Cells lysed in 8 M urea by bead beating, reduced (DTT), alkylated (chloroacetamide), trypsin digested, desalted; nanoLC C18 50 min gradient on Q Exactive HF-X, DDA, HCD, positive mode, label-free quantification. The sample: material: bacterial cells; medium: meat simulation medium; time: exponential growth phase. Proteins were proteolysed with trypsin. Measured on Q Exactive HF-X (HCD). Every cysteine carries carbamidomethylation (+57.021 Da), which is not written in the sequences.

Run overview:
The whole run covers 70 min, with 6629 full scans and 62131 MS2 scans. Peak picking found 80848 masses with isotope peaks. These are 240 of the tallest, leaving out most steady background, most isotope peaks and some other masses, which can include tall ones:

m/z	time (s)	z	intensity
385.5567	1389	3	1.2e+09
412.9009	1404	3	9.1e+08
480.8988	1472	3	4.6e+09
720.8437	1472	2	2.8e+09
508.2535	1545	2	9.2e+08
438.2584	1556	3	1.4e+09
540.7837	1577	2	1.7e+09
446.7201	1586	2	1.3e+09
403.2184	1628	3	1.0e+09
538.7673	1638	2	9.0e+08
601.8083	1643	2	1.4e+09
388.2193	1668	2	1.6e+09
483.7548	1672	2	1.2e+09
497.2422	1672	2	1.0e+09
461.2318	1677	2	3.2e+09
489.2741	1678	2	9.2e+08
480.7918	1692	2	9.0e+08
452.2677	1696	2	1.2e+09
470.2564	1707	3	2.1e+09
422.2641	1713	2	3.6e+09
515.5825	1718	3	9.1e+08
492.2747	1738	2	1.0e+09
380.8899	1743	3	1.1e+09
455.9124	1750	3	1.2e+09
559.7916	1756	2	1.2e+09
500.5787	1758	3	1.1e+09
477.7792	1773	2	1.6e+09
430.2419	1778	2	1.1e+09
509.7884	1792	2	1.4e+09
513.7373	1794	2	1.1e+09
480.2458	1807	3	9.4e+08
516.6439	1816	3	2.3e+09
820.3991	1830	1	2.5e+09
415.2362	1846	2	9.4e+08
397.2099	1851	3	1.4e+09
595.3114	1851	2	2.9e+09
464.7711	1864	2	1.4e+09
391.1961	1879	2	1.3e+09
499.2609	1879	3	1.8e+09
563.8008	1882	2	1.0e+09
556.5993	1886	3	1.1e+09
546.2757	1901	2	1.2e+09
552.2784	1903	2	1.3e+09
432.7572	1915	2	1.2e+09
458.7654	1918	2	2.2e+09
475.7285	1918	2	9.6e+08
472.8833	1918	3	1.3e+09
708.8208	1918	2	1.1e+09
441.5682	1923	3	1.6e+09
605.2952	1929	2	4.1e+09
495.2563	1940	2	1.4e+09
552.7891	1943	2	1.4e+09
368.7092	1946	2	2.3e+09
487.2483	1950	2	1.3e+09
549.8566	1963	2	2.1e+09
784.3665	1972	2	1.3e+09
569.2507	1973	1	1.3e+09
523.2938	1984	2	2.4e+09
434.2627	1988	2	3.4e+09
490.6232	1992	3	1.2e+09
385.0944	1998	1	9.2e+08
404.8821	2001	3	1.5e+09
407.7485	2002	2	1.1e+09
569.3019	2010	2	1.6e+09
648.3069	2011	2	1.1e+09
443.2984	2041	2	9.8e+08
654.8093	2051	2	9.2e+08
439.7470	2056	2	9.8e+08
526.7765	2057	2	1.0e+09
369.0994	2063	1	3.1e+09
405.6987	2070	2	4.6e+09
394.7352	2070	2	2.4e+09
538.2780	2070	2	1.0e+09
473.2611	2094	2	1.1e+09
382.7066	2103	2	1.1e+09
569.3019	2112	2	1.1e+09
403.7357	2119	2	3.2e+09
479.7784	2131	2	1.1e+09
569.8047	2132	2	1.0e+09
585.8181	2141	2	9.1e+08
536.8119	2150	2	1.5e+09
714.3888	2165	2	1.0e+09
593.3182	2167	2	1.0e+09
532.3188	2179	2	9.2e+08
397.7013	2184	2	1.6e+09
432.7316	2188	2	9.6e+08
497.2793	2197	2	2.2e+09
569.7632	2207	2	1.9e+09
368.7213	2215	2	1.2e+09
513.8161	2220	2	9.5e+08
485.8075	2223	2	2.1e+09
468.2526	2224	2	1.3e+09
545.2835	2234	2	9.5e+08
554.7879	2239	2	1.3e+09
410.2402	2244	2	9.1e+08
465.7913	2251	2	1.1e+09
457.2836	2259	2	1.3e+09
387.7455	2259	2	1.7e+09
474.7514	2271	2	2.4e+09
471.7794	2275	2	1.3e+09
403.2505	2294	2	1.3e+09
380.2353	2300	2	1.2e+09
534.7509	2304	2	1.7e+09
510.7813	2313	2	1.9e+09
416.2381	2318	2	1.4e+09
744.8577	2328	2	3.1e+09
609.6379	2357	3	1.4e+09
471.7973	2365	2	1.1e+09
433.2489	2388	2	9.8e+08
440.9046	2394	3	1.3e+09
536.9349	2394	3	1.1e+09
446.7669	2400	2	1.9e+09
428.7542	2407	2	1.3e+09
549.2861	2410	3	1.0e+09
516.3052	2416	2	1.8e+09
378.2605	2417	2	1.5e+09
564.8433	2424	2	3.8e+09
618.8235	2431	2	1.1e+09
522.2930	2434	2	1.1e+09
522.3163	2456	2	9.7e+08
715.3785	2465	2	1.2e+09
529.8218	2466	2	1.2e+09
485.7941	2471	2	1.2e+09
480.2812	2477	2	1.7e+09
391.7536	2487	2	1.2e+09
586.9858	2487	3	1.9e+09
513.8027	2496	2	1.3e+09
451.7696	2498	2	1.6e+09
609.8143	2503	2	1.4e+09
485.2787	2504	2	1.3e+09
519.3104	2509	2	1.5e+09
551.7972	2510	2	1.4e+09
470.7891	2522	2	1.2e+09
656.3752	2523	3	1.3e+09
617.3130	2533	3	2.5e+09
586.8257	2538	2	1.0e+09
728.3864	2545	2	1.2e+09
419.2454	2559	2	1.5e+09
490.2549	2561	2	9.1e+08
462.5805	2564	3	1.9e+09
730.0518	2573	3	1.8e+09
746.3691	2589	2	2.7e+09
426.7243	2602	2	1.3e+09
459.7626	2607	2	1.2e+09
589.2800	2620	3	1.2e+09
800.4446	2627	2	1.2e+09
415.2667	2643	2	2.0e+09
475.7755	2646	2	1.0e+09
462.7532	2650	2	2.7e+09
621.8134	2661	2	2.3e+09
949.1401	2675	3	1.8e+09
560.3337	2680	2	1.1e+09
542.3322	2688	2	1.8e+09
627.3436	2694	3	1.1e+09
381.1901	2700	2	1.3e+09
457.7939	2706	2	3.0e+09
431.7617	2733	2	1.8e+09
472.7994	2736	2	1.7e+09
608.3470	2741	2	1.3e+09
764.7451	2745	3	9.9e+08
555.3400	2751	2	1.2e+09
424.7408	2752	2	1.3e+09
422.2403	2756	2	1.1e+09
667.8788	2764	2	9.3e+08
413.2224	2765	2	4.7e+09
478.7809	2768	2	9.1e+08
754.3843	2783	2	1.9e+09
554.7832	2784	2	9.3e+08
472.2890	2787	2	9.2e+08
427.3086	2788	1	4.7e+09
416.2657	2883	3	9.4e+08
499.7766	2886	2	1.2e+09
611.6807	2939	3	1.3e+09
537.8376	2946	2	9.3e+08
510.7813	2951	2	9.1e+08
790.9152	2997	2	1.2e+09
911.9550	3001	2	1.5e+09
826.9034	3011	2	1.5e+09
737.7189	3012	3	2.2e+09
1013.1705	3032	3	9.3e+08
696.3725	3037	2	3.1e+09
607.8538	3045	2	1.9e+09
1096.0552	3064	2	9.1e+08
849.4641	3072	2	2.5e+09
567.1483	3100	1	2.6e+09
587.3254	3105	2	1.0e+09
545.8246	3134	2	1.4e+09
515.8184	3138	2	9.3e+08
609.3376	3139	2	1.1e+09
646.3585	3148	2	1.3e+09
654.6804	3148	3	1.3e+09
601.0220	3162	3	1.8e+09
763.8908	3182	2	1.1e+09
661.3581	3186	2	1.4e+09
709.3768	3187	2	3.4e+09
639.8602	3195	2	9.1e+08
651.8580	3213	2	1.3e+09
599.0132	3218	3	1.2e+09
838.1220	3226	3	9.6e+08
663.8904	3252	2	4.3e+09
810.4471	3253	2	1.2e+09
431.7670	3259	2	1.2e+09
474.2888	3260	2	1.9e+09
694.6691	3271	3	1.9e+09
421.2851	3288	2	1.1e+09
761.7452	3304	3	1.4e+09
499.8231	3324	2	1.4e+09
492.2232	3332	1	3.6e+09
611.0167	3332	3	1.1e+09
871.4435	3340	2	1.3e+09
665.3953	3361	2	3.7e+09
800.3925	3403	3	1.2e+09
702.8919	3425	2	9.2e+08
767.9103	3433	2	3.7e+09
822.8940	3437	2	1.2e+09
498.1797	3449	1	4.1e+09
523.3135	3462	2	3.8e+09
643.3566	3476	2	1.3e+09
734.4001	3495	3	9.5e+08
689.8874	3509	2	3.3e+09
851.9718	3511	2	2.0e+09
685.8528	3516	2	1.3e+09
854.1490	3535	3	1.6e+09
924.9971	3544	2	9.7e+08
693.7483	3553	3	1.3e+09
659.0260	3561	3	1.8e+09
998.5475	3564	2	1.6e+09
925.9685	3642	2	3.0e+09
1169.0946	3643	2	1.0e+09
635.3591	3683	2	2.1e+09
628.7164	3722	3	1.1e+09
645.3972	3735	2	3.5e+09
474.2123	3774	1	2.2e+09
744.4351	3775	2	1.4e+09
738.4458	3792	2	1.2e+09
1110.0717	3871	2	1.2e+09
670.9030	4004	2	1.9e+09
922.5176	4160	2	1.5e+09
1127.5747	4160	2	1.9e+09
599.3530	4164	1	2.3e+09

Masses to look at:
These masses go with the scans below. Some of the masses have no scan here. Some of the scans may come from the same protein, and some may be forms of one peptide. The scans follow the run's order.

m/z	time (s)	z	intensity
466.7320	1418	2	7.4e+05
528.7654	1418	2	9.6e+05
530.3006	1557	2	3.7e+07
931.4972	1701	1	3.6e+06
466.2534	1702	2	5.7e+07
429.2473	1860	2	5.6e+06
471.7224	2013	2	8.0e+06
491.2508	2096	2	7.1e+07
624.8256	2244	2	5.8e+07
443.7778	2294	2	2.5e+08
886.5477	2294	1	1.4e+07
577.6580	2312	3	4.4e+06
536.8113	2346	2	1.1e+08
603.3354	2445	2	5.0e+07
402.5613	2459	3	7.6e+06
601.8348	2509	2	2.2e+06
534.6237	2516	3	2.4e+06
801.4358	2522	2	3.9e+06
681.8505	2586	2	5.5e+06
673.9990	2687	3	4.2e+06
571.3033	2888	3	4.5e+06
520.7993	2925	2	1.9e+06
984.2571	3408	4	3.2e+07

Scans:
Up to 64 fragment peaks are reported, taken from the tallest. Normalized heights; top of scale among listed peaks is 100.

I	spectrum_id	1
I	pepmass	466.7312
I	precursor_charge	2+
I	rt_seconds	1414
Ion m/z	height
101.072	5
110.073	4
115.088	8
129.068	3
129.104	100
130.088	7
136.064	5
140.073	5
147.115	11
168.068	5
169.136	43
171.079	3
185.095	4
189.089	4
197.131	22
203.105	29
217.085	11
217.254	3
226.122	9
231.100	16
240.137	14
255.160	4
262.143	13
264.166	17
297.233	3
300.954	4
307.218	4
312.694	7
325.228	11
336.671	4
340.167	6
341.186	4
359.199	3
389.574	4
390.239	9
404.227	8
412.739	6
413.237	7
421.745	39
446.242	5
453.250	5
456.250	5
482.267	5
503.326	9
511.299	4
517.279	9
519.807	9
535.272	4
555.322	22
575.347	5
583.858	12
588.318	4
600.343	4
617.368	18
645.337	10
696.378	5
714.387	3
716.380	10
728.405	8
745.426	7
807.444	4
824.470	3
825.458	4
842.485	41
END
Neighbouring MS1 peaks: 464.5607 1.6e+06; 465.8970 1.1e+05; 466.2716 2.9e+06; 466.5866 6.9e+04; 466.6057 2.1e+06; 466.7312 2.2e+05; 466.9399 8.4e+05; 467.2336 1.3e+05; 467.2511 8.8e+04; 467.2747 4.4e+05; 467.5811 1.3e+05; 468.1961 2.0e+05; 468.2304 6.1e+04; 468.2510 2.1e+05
Assignment: TDAGAAAAER
Confidence: moderate, 80%
Alternatives: something unlisted - very weak, 20%
Assigned peaks: 446.24 is y4; 517.28 is y5; 588.32 is y6; 645.34 is y7; 716.38 is y8; 217.09 is b2; 189.09 is a2

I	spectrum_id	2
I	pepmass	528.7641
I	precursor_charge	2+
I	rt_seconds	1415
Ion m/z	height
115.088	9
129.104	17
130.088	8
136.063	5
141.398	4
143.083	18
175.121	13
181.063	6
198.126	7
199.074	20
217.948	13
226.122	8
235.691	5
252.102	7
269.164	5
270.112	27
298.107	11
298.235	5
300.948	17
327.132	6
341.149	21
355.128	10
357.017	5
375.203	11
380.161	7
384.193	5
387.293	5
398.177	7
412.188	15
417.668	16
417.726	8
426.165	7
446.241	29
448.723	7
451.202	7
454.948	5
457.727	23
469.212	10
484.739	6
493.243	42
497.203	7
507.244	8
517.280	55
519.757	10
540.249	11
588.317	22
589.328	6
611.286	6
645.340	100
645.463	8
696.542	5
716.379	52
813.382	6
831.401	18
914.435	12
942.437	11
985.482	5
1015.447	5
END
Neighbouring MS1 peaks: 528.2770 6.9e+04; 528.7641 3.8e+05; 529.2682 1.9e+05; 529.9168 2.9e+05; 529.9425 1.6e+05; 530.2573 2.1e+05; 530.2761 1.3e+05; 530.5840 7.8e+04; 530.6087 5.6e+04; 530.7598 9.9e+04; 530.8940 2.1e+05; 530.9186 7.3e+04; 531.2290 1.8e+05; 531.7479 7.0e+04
Assignment: AAT[-18.0106]DAGAAAAER
Confidence: moderate, 75%
Alternatives: AATD[-18.0106]AGAAAAER - very weak, 15%
The peaks do not settle the modification site.
Assigned peaks, assuming the first: 175.12 is y1; 375.20 is y3; 446.24 is y4; 517.28 is y5; 588.32 is y6; 645.34 is y7; 716.38 is y8; 831.40 is y9; 457.73 is y10^2; 985.48 is y11; 493.24 is y11^2; 143.08 is b2; 226.12 is b3; 341.15 is b4; 412.19 is b5; 469.21 is b6; 540.25 is b7; 611.29 is b8; 448.72 is y10-H2O^2; 451.20 is b6-H2O; 115.09 is a2; 198.13 is a3; 384.19 is a5; 519.76 is precursor-H2O^2; 181.06 is internal T[-18.0106]D-H2O; 199.07 is internal T[-18.0106]D; 252.10 is internal AT[-18.0106]D-H2O; 270.11 is internal AT[-18.0106]D; 327.13 is internal T[-18.0106]DAG

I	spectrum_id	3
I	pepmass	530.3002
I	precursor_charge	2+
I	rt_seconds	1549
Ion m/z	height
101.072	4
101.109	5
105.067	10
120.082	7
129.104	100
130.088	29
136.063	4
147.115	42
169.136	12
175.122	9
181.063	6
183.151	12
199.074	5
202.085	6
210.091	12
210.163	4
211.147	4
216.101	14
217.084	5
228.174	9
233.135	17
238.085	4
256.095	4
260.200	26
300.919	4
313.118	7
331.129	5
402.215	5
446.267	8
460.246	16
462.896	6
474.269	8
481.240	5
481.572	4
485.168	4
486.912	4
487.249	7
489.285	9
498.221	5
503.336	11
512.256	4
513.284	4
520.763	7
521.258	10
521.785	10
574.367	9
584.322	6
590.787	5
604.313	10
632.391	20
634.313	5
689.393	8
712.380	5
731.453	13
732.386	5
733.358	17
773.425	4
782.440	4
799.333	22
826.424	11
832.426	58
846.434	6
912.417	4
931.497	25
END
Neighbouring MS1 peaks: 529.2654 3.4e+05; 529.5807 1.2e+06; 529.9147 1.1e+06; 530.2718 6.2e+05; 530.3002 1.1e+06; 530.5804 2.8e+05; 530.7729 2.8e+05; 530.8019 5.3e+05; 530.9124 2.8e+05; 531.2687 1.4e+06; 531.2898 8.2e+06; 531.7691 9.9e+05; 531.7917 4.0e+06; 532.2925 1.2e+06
Assignment: KVVEDNLSR
Confidence: very strong, 99%
Alternatives: none
Assigned peaks: 175.12 is y1; 489.29 is y4; 604.31 is y5; 733.36 is y6; 832.43 is y7; 931.50 is y8; 228.17 is b2; 210.16 is b2-H2O; 211.15 is b2-NH3; 101.11 is a1; 521.79 is precursor-NH3^2
Likely co-fragmented peptide: GGSEVESLRK, 2+, precursor 531.29. Ions: 147.12 is y1; 202.09 is b3; 331.13 is b4; 503.34 is y4; 731.45 is y6

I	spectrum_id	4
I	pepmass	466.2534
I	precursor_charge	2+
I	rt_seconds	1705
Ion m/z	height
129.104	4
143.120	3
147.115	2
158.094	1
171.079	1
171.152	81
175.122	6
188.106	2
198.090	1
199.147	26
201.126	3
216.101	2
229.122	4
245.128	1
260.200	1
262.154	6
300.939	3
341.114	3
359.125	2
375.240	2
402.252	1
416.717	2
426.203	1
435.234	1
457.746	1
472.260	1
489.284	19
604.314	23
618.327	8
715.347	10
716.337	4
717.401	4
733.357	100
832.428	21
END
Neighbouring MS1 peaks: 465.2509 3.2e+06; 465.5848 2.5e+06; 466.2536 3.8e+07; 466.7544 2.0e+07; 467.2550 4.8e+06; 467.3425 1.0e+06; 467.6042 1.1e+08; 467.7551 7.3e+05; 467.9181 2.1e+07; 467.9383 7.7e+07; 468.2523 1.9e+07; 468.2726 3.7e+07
Compared with scan 3, the neutral mass is about 128.09 Da lighter. The peaks in common include that scan's y1, y4, y5, y6 and y7.
Assignment: VVEDNLSR
Confidence: very strong, 99%
Alternatives: none
Assigned peaks: 175.12 is y1; 262.15 is y2; 375.24 is y3; 489.28 is y4; 604.31 is y5; 733.36 is y6; 832.43 is y7; 416.72 is y7^2; 199.15 is b2; 158.09 is y1-NH3; 245.13 is y2-NH3; 472.26 is y4-NH3; 715.35 is y6-H2O; 716.34 is y6-NH3; 171.15 is a2; 201.13 is internal LS; 229.12 is internal VE; 341.11 is internal EDN-H2O; 359.13 is internal EDN

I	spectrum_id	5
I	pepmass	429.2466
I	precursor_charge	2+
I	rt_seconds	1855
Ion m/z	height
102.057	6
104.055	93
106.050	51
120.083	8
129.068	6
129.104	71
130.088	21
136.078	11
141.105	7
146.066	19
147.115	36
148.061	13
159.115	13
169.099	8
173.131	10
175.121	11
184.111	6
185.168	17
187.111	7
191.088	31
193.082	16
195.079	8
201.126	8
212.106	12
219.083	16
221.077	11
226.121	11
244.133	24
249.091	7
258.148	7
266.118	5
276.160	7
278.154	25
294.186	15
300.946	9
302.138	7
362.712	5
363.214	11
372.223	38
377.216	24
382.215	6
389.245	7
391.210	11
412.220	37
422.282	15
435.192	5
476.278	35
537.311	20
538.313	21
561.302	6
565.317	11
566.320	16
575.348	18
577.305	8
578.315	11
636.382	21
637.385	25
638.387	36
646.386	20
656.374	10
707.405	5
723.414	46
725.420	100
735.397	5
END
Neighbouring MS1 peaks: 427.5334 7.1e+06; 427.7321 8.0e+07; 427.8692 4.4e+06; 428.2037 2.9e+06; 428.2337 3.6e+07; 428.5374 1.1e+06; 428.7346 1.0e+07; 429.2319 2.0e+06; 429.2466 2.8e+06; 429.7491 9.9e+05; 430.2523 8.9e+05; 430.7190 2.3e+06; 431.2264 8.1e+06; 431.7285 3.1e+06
Assignment: NPAVSIEK
Confidence: very strong, 99%
Alternatives: none
Assigned peaks: 147.12 is y1; 276.16 is y2; 389.25 is y3; 476.28 is y4; 575.35 is y5; 646.39 is y6; 372.22 is y7^2; 212.11 is b2; 382.22 is b4; 129.10 is y1-H2O; 130.09 is y1-NH3; 258.15 is y2-H2O; 195.08 is b2-NH3; 266.12 is b3-NH3; 184.11 is a2; 102.06 is imm. E

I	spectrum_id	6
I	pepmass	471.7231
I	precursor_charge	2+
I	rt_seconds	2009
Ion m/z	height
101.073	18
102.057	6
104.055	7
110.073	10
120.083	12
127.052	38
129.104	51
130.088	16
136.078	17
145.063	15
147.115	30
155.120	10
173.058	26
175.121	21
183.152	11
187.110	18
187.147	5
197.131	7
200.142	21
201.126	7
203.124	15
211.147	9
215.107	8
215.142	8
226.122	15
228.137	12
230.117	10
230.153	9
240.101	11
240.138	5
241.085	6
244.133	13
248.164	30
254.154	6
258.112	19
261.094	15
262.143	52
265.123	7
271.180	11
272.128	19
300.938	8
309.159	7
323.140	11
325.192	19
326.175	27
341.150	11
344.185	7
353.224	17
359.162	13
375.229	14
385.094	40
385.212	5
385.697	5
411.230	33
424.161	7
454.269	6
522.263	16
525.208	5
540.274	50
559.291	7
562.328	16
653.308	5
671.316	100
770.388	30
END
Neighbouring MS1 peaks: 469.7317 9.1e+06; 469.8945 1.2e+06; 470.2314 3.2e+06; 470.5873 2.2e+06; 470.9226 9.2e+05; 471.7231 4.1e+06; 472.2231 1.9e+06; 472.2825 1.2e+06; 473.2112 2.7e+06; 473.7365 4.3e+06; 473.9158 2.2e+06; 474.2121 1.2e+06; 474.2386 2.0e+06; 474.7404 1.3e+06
Assignment: GDVMEYTK
Confidence: very strong, 99%
Alternatives: none
Assigned peaks: 147.12 is y1; 248.16 is y2; 411.23 is y3; 540.27 is y4; 671.32 is y5; 770.39 is y6; 385.70 is y6^2; 173.06 is b2; 272.13 is b3; 129.10 is y1-H2O; 130.09 is y1-NH3; 230.15 is y2-H2O; 522.26 is y4-H2O; 653.31 is y5-H2O; 145.06 is a2; 244.13 is a3; 424.16 is internal MEY; 525.21 is internal MEYT; 102.06 is imm. E; 104.06 is imm. M; 136.08 is imm. Y

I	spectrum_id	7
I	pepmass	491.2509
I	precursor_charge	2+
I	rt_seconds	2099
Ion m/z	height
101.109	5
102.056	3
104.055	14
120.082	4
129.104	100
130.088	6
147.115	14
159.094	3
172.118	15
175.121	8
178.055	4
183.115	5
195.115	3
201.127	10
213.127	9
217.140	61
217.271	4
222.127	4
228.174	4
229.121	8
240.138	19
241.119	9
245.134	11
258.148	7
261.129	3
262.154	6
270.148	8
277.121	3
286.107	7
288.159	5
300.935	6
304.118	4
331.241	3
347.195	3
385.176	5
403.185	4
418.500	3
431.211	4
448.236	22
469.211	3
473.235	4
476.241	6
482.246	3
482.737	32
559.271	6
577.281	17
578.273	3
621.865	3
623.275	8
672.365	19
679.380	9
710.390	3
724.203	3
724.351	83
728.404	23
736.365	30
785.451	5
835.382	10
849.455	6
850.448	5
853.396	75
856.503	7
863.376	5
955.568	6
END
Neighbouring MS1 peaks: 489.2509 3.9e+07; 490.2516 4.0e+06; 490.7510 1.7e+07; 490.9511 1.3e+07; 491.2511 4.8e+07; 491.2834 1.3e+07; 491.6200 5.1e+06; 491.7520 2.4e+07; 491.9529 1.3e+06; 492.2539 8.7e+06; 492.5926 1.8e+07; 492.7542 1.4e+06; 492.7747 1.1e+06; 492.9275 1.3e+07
Assignment: KEFEWSR
Confidence: very strong, 99%
Alternatives: none
Assigned peaks: 175.12 is y1; 262.15 is y2; 448.24 is y3; 577.28 is y4; 724.35 is y5; 853.40 is y6; 258.15 is b2; 431.21 is y3-NH3; 559.27 is y4-H2O; 835.38 is y6-H2O; 240.14 is b2-H2O; 241.12 is b2-NH3; 101.11 is a1; 482.25 is precursor-H2O^2; 482.74 is precursor-NH3^2; 102.06 is imm. E; 120.08 is imm. F; 159.09 is imm. W

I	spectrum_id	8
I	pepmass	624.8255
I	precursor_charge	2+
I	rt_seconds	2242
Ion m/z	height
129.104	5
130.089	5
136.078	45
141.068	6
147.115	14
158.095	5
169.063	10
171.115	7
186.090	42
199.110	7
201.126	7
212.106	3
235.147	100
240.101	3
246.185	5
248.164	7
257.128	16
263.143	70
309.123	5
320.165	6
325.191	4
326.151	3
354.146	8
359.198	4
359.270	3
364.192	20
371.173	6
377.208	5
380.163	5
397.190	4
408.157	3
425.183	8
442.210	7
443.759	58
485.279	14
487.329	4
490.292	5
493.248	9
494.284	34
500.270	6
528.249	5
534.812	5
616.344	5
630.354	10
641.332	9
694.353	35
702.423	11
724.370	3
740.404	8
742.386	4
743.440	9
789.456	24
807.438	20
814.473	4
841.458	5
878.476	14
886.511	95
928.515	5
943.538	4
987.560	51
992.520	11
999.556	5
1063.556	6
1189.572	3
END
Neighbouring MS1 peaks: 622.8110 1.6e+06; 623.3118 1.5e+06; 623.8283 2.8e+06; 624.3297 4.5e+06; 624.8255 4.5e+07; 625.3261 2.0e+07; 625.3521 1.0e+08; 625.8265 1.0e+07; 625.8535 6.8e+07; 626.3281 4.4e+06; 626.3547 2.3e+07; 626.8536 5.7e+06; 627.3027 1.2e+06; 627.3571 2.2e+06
Assignment: ANANALGM[+15.9949]IETK
Confidence: very strong, 99%
Alternatives: none
Assigned peaks: 147.12 is y1; 248.16 is y2; 377.21 is y3; 490.29 is y4; 694.35 is y6; 807.44 is y7; 878.48 is y8; 992.52 is y9; 1063.56 is y10; 186.09 is b2; 257.13 is b3; 371.17 is b4; 442.21 is b5; 129.10 is y1-H2O; 130.09 is y1-NH3; 359.20 is y3-H2O; 630.35 is y6-CH4SO; 743.44 is y7-CH4SO; 814.47 is y8-CH4SO; 999.56 is y10-CH4SO; 169.06 is b2-NH3; 240.10 is b3-NH3; 354.15 is b4-NH3; 425.18 is b5-NH3; 158.10 is a2
Likely co-fragmented peptide: YVTPSSQQLVK, 2+, precursor 625.35. Ions: 246.19 is y2; 263.14 is b2; 359.27 is y3; 364.19 is b3; 487.33 is y4; 702.42 is y6; 789.46 is y7; 886.51 is y8; 987.56 is y9

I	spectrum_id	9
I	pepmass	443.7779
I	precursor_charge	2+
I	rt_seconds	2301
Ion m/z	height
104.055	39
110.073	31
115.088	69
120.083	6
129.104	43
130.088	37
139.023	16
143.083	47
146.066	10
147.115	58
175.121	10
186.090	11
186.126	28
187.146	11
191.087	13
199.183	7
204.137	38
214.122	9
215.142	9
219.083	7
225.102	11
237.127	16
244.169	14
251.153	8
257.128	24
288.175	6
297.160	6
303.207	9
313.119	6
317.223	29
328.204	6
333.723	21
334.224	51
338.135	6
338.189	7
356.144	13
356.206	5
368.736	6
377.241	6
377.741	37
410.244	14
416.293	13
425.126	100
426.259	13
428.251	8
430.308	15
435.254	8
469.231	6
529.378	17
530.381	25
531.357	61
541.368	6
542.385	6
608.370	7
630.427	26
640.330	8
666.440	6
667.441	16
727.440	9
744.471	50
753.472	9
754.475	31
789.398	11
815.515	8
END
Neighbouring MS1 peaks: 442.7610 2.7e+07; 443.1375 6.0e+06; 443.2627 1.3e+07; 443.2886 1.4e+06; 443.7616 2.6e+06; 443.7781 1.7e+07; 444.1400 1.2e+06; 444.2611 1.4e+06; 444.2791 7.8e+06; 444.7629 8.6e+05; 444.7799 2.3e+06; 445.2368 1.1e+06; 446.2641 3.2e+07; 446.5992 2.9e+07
Assignment: AANVTLIGK
Confidence: very strong, 99%
Alternatives: none
Assigned peaks: 147.12 is y1; 204.14 is y2; 317.22 is y3; 430.31 is y4; 531.36 is y5; 630.43 is y6; 744.47 is y7; 815.52 is y8; 143.08 is b2; 257.13 is b3; 129.10 is y1-H2O; 130.09 is y1-NH3; 186.13 is y2-H2O; 727.44 is y7-NH3; 338.19 is b4-H2O; 115.09 is a2

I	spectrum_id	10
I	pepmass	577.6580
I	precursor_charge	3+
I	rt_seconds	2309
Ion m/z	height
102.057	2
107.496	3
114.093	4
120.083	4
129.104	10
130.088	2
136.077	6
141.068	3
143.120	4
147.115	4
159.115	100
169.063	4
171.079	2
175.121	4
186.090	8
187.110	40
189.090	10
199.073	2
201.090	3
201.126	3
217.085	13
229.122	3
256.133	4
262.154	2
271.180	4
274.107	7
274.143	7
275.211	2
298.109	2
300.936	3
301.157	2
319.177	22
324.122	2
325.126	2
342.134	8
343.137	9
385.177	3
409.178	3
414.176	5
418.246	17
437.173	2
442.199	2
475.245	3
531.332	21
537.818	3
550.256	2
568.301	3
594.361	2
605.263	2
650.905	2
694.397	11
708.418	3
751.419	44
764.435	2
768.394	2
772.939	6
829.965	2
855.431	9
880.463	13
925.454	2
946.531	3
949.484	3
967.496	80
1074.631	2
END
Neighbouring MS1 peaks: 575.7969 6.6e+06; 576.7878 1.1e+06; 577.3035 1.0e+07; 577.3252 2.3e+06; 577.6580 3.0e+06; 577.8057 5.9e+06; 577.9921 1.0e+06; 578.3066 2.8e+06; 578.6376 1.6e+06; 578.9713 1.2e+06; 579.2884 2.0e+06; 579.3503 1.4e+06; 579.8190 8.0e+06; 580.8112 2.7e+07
Assignment: ANEDLIKESNEIVKK picked at isotope +1
Confidence: strong, 90%
Alternatives: none
Assigned peaks: 147.12 is y1; 275.21 is y2; 946.53 is y8; 1074.63 is y9; 537.82 is y9^2; 594.36 is y10^2; 650.91 is y11^2; 708.42 is y12^2; 772.94 is y13^2; 829.97 is y14^2; 186.09 is b2; 129.10 is y1-H2O; 130.09 is y1-NH3; 764.44 is y13-NH3^2; 169.06 is b2-NH3; 298.11 is b3-NH3; 102.06 is imm. E

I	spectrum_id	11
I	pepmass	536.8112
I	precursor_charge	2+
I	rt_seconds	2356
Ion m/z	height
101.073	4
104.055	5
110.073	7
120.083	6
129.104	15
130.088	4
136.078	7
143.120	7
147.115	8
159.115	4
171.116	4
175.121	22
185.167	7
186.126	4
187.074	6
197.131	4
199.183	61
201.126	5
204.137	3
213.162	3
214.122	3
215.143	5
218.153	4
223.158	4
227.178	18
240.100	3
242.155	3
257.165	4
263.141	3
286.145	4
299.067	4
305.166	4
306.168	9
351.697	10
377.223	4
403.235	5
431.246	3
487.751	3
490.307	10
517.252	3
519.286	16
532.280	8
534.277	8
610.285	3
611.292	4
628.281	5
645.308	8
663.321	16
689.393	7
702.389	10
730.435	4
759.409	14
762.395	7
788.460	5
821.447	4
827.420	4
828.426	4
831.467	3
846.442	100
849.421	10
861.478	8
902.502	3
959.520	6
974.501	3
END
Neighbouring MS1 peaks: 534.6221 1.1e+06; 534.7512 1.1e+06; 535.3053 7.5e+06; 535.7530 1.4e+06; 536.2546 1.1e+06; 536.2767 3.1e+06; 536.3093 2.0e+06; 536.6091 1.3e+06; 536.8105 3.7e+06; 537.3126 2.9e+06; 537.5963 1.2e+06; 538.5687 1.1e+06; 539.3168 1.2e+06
Assignment: IISGPDITTR
Confidence: very strong, 99%
Alternatives: none
Assigned peaks: 175.12 is y1; 377.22 is y3; 490.31 is y4; 702.39 is y6; 351.70 is y6^2; 759.41 is y7; 846.44 is y8; 959.52 is y9; 227.18 is b2; 828.43 is y8-H2O; 199.18 is a2; 197.13 is internal IT-H2O; 201.13 is internal IS; 215.14 is internal IT
Likely co-fragmented peptide: KMEQQLSVMENAAK, 3+, precursor 536.28. Ions: 147.12 is y1; 218.15 is y2; 403.24 is y4; 517.25 is b4; 532.28 is y5; 645.31 is b5; 663.32 is y6; 762.40 is y7; 849.42 is y8

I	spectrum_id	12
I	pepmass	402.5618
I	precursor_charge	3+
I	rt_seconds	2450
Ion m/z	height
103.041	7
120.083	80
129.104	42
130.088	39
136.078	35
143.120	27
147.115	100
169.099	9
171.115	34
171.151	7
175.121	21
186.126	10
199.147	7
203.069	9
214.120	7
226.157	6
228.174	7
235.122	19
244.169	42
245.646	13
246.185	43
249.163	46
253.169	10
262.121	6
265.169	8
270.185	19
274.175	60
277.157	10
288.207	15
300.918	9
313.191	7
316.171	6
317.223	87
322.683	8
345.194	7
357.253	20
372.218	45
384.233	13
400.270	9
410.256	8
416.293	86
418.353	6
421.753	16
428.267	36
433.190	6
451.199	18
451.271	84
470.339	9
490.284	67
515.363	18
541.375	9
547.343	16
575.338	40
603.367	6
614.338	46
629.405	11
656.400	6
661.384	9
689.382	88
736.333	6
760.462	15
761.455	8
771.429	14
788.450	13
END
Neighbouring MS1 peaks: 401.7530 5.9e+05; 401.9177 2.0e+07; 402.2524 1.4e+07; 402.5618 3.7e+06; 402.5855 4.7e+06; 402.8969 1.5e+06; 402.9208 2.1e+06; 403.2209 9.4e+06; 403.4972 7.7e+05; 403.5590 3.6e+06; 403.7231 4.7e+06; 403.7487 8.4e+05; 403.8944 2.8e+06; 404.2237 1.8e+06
Assignment: PHSEVDAILPK
Confidence: moderate, 75%
Alternatives: PHTDVDAILPK - very weak, 25%
More than one sequence is compatible with the scan.
Assigned peaks, assuming the first: 147.12 is y1; 244.17 is y2; 357.25 is y3; 470.34 is y4; 541.38 is y5; 656.40 is y6; 235.12 is b2; 451.20 is b4; 736.33 is b7; 129.10 is y1-H2O; 130.09 is y1-NH3; 226.16 is y2-H2O; 433.19 is b4-H2O

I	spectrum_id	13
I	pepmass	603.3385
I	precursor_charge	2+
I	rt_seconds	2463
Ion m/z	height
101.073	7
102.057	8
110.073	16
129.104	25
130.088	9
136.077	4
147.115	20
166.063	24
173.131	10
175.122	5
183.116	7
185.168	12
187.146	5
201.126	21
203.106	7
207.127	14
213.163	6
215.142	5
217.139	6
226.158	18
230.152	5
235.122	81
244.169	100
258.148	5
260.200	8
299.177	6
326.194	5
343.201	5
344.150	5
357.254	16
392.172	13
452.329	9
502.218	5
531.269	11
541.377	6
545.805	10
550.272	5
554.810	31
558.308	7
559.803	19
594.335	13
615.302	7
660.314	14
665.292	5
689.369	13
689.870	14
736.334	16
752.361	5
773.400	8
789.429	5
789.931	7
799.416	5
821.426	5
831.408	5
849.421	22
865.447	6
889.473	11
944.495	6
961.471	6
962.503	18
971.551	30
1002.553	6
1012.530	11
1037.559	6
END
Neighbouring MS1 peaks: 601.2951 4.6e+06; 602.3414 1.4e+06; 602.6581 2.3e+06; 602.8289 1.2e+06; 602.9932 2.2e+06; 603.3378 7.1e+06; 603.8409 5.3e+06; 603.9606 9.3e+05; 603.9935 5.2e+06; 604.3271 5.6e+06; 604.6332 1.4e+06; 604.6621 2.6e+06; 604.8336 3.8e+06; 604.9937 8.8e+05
Assignment: PHSEVDAILPK
Confidence: strong, 85%
Alternatives: PHTDVDAILPK - very weak, 10%
More than one sequence is compatible with the scan.
Assigned peaks, assuming the first: 147.12 is y1; 244.17 is y2; 357.25 is y3; 541.38 is y5; 971.55 is y9; 554.81 is y10^2; 235.12 is b2; 550.27 is b5; 665.29 is b6; 736.33 is b7; 849.42 is b8; 962.50 is b9; 129.10 is y1-H2O; 130.09 is y1-NH3; 226.16 is y2-H2O; 452.33 is y4-H2O; 545.81 is y10-H2O^2; 831.41 is b8-H2O; 944.50 is b9-H2O; 207.13 is a2; 821.43 is a8; 594.34 is precursor-H2O^2; 344.15 is internal EVD; 102.06 is imm. E; 110.07 is imm. H

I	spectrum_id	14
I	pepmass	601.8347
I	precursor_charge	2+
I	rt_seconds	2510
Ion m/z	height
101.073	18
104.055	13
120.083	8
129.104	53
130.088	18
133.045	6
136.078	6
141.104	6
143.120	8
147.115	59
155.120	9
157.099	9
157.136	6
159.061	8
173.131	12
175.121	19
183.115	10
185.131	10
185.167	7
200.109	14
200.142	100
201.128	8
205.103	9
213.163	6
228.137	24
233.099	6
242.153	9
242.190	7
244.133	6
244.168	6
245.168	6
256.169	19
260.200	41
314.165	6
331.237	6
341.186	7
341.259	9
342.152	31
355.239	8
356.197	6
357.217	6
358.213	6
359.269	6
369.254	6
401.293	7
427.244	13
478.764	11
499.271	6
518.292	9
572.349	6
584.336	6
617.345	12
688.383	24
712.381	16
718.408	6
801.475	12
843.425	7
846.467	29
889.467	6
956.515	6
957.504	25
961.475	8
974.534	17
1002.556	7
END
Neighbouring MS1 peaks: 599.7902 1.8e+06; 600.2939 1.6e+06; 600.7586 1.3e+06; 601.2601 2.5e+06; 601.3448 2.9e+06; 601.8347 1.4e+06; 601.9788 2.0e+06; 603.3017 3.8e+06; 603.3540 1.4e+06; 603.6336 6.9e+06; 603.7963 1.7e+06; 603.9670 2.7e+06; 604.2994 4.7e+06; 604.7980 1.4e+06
Assignment: AQINASIDEIK picked at isotope +1
Confidence: strong, 90%
Alternatives: none
Assigned peaks: 147.12 is y1; 260.20 is y2; 617.35 is y5; 889.47 is y8; 1002.56 is y9; 129.10 is y1-H2O; 130.09 is y1-NH3; 242.19 is y2-H2O; 101.07 is imm. Q

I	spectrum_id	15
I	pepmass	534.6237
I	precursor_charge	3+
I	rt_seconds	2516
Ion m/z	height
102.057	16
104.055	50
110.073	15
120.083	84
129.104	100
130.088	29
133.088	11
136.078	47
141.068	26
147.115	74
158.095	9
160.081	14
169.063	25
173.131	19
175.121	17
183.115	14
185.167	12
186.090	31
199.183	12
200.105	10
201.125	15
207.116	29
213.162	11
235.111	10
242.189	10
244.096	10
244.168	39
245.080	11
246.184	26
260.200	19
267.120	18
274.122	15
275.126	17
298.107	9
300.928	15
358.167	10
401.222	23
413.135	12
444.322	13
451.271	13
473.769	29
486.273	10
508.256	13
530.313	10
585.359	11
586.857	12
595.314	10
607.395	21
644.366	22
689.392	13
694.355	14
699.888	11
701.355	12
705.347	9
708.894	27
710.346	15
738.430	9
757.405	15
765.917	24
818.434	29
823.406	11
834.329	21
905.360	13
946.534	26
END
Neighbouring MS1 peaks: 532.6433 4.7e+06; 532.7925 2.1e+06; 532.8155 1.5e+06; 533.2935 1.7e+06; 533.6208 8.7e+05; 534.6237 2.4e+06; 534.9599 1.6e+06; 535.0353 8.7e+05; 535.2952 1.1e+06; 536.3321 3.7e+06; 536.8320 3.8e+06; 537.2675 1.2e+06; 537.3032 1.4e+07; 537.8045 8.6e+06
Assignment: ANEDLIKESNEIVK
Confidence: very strong, 99%
Alternatives: none
Assigned peaks: 147.12 is y1; 246.18 is y2; 689.39 is y6; 818.43 is y7; 946.53 is y8; 473.77 is y8^2; 530.31 is y9^2; 586.86 is y10^2; 644.37 is y11^2; 708.89 is y12^2; 765.92 is y13^2; 186.09 is b2; 129.10 is y1-H2O; 130.09 is y1-NH3; 699.89 is y12-H2O^2; 757.41 is y13-NH3^2; 169.06 is b2-NH3; 298.11 is b3-NH3; 413.14 is b4-NH3; 158.10 is a2; 358.17 is internal EDL; 102.06 is imm. E

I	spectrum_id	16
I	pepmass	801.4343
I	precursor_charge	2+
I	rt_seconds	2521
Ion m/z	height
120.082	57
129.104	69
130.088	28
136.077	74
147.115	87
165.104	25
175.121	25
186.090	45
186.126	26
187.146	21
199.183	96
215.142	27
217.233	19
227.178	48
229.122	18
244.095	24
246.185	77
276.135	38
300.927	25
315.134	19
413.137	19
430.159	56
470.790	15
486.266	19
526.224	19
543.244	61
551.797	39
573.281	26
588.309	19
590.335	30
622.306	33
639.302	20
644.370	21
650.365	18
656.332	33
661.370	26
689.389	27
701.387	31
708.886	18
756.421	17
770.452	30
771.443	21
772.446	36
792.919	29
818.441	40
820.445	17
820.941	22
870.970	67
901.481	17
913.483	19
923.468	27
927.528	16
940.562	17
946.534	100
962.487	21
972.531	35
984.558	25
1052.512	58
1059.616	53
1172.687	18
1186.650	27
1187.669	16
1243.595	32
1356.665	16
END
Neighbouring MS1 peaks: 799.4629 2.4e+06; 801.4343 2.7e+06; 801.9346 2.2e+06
The same neutral mass as scan 15, at another charge and at about the same time. Shared peaks include scan 15's b2, y1, y2, y6, y7, y8, y11^2 and y12^2.
Assignment: ANEDLIKESNEIVK
Confidence: very strong, 99%
Alternatives: none
Assigned peaks: 147.12 is y1; 246.19 is y2; 689.39 is y6; 818.44 is y7; 946.53 is y8; 1059.62 is y9; 1172.69 is y10; 644.37 is y11^2; 708.89 is y12^2; 186.09 is b2; 315.13 is b3; 430.16 is b4; 543.24 is b5; 656.33 is b6; 913.48 is b8; 1243.60 is b11; 622.31 is b11^2; 1356.67 is b12; 129.10 is y1-H2O; 130.09 is y1-NH3; 413.14 is b4-NH3; 526.22 is b5-NH3; 639.30 is b6-NH3; 792.92 is precursor-NH3^2

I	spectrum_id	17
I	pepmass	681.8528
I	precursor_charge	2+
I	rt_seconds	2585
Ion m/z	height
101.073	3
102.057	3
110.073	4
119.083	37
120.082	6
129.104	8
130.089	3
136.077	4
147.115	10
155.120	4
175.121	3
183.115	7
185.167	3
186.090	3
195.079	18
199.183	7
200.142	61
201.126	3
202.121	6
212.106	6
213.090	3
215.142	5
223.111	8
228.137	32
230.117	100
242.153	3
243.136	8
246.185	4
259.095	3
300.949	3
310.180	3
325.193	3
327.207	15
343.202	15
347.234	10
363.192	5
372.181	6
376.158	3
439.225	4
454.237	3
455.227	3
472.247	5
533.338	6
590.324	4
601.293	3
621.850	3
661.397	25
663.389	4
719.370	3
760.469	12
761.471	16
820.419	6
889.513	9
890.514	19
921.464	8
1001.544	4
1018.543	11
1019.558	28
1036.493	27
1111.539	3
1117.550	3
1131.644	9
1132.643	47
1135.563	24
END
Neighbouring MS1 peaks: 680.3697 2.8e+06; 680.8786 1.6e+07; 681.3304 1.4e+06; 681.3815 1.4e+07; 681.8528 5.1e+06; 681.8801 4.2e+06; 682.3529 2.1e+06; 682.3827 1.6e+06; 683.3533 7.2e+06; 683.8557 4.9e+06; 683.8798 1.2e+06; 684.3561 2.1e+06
Assignment: NLVDTTENLTDK
Confidence: very strong, 99%
Alternatives: none
Assigned peaks: 147.12 is y1; 363.19 is y3; 590.32 is y5; 719.37 is y6; 820.42 is y7; 921.46 is y8; 1036.49 is y9; 1135.56 is y10; 228.14 is b2; 327.21 is b3; 129.10 is y1-H2O; 130.09 is y1-NH3; 1117.55 is y10-H2O; 310.18 is b3-NH3; 200.14 is a2; 102.06 is imm. E

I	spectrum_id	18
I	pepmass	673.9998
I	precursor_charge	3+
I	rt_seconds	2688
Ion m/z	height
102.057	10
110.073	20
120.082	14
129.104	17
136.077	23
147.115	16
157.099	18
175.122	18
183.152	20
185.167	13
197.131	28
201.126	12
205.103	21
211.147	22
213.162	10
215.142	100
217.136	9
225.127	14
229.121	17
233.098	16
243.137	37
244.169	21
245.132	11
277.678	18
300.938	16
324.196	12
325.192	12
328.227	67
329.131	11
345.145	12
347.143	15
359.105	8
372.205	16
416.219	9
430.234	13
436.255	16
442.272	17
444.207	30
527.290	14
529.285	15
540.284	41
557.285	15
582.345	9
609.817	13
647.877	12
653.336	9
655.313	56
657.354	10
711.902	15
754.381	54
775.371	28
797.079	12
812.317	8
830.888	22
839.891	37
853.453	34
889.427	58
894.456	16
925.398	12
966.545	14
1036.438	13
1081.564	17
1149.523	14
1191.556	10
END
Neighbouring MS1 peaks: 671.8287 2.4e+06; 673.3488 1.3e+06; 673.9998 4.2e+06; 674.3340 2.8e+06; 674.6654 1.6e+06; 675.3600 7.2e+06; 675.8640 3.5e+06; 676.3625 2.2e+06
Assignment: EIVEDESHDIVVDTTYR
Confidence: very strong, 99%
Alternatives: none
Assigned peaks: 175.12 is y1; 540.28 is y4; 655.31 is y5; 754.38 is y6; 853.45 is y7; 966.55 is y8; 1081.56 is y9; 609.82 is y10^2; 653.34 is y11^2; 775.37 is y13^2; 839.89 is y14^2; 889.43 is y15^2; 243.14 is b2; 830.89 is y14-H2O^2; 225.13 is b2-H2O; 324.20 is b3-H2O; 1036.44 is b9-H2O; 1149.52 is b10-H2O; 102.06 is a1; 215.14 is a2; 185.17 is internal IV-CO; 201.13 is internal VE-CO; 213.16 is internal IV; 229.12 is internal VE; 110.07 is imm. H; 136.08 is imm. Y

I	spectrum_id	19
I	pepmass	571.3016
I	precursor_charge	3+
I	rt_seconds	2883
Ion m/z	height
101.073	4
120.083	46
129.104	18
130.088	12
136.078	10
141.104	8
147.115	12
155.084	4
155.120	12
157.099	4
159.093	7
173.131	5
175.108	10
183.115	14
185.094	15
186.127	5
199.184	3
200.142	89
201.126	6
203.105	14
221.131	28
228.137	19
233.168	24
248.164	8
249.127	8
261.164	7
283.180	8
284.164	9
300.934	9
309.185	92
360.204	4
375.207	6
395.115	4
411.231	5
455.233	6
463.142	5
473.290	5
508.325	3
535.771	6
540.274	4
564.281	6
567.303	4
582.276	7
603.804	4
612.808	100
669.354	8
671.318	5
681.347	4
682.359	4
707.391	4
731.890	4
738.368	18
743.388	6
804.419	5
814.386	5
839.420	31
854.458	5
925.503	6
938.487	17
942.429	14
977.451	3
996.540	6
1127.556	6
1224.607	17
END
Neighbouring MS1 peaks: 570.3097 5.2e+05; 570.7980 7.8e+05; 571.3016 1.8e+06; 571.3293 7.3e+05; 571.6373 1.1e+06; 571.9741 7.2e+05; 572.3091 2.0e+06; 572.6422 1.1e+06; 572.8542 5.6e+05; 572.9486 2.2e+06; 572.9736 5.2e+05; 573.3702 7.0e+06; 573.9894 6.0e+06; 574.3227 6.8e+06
Compared with scan 6, this peptide measures about 769.45 Da heavier. Shared peaks include that scan's y1, y2, y3, y4 and y5.
Assignment: NIFIPGKGDVMEYTK
Confidence: very strong, 99%
Alternatives: none
Assigned peaks: 147.12 is y1; 248.16 is y2; 411.23 is y3; 540.27 is y4; 671.32 is y5; 942.43 is y8; 535.77 is y9^2; 1127.56 is y10; 564.28 is y10^2; 1224.61 is y11; 612.81 is y11^2; 669.35 is y12^2; 228.14 is b2; 375.21 is b3; 129.10 is y1-H2O; 130.09 is y1-NH3; 603.80 is y11-H2O^2; 200.14 is a2; 155.08 is internal PG; 186.13 is internal GK; 233.17 is internal IF-CO; 261.16 is internal IF; 283.18 is internal PGK; 455.23 is internal PGKGD; 120.08 is imm. F; 136.08 is imm. Y
Likely co-fragmented peptide: TFVTQHAAFAYLANR, 3+, precursor 570.64. Ions: 249.13 is b2; 360.20 is y3; 473.29 is y4; 707.39 is y6; 854.46 is y7; 925.50 is y8; 996.54 is y9

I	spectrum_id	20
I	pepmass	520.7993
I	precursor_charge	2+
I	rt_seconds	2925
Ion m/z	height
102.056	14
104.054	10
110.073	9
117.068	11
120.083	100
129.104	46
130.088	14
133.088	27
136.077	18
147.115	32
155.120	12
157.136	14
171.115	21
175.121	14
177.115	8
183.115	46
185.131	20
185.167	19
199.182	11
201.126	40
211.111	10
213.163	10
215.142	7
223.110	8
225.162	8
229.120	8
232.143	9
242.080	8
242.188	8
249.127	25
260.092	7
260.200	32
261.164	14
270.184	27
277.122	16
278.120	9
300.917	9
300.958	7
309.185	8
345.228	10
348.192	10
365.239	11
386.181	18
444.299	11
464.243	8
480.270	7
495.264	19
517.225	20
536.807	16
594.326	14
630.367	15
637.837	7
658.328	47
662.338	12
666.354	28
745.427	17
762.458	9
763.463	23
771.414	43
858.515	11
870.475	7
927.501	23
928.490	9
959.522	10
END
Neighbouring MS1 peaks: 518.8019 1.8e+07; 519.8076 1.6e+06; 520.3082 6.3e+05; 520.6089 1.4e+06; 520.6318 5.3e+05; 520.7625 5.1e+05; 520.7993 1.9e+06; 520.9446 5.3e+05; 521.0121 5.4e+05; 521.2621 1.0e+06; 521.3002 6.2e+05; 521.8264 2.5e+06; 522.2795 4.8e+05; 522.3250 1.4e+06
Assignment: LGVIYFNSK
Confidence: very strong, 99%
Alternatives: none
Assigned peaks: 147.12 is y1; 348.19 is y3; 495.26 is y4; 658.33 is y5; 771.41 is y6; 870.48 is y7; 927.50 is y8; 171.12 is b2; 270.18 is b3; 129.10 is y1-H2O; 130.09 is y1-NH3; 242.19 is a3; 120.08 is imm. F; 136.08 is imm. Y

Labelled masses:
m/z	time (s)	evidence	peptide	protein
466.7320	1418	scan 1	TDAGAAAAER (uncertain)	BMC domain-containing protein (A0AAW9K0D6), if the peptide is right
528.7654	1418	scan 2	AAT[-18.0106]DAGAAAAER (site uncertain)	BMC domain-containing protein (A0AAW9K0D6)
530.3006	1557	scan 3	KVVEDNLSR	rnj
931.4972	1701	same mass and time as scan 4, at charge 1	VVEDNLSR	rnj
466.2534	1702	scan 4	VVEDNLSR	rnj
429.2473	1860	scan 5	NPAVSIEK	DUF5808 domain-containing protein (A0AAW9JXG0)
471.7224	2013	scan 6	GDVMEYTK	rnj
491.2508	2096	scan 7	KEFEWSR	rnj
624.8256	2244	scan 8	ANANALGM[+15.9949]IETK	BMC domain-containing protein (A0AAW9K0D6)
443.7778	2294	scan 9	AANVTLIGK	BMC domain-containing protein (A0AAW9K0D6)
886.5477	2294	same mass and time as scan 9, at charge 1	AANVTLIGK	BMC domain-containing protein (A0AAW9K0D6)
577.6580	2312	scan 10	ANEDLIKESNEIVKK picked at isotope +1	rnj
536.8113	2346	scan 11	IISGPDITTR	rnj
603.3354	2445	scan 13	PHSEVDAILPK	BMC domain-containing protein (A0AAW9K0D6)
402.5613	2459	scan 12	PHSEVDAILPK (uncertain)	BMC domain-containing protein (A0AAW9K0D6), if the peptide is right
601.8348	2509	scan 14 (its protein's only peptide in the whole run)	AQINASIDEIK picked at isotope +1	ABC transporter permease subunit (A0AAW9JSY2) (rests on one peptide)
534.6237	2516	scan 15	ANEDLIKESNEIVK	rnj
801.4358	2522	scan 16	ANEDLIKESNEIVK	rnj
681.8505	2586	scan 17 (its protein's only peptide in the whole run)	NLVDTTENLTDK	Uncharacterized protein (A0AAW9K408) (rests on one peptide)
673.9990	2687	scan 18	EIVEDESHDIVVDTTYR	DUF5808 domain-containing protein (A0AAW9JXG0)
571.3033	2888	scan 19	NIFIPGKGDVMEYTK	rnj
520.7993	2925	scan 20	LGVIYFNSK	DUF5808 domain-containing protein (A0AAW9JXG0)
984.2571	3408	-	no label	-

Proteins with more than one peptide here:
- Scans 2, 8, 9 and 13: 4 peptides of BMC domain-containing protein (RAK27_04080, A0AAW9K0D6). These scans cover residues 2-13, 28-36, 57-68 and 81-91 of its 94 residues. Scans 1 and 12 may belong here too.
- Scans 3, 4, 6, 7, 10, 11, 15, 16 and 19: 8 peptides of Ribonuclease J (rnj, A0AAW9K6W0). These scans cover residues 409-423, 477-486 and 493-522 of its 563 residues.
- Scans 5, 18 and 20: 3 peptides of DUF5808 domain-containing protein (RAK27_05885, A0AAW9JXG0). These scans cover residues 120-136, 226-233 and 326-334 of its 376 residues.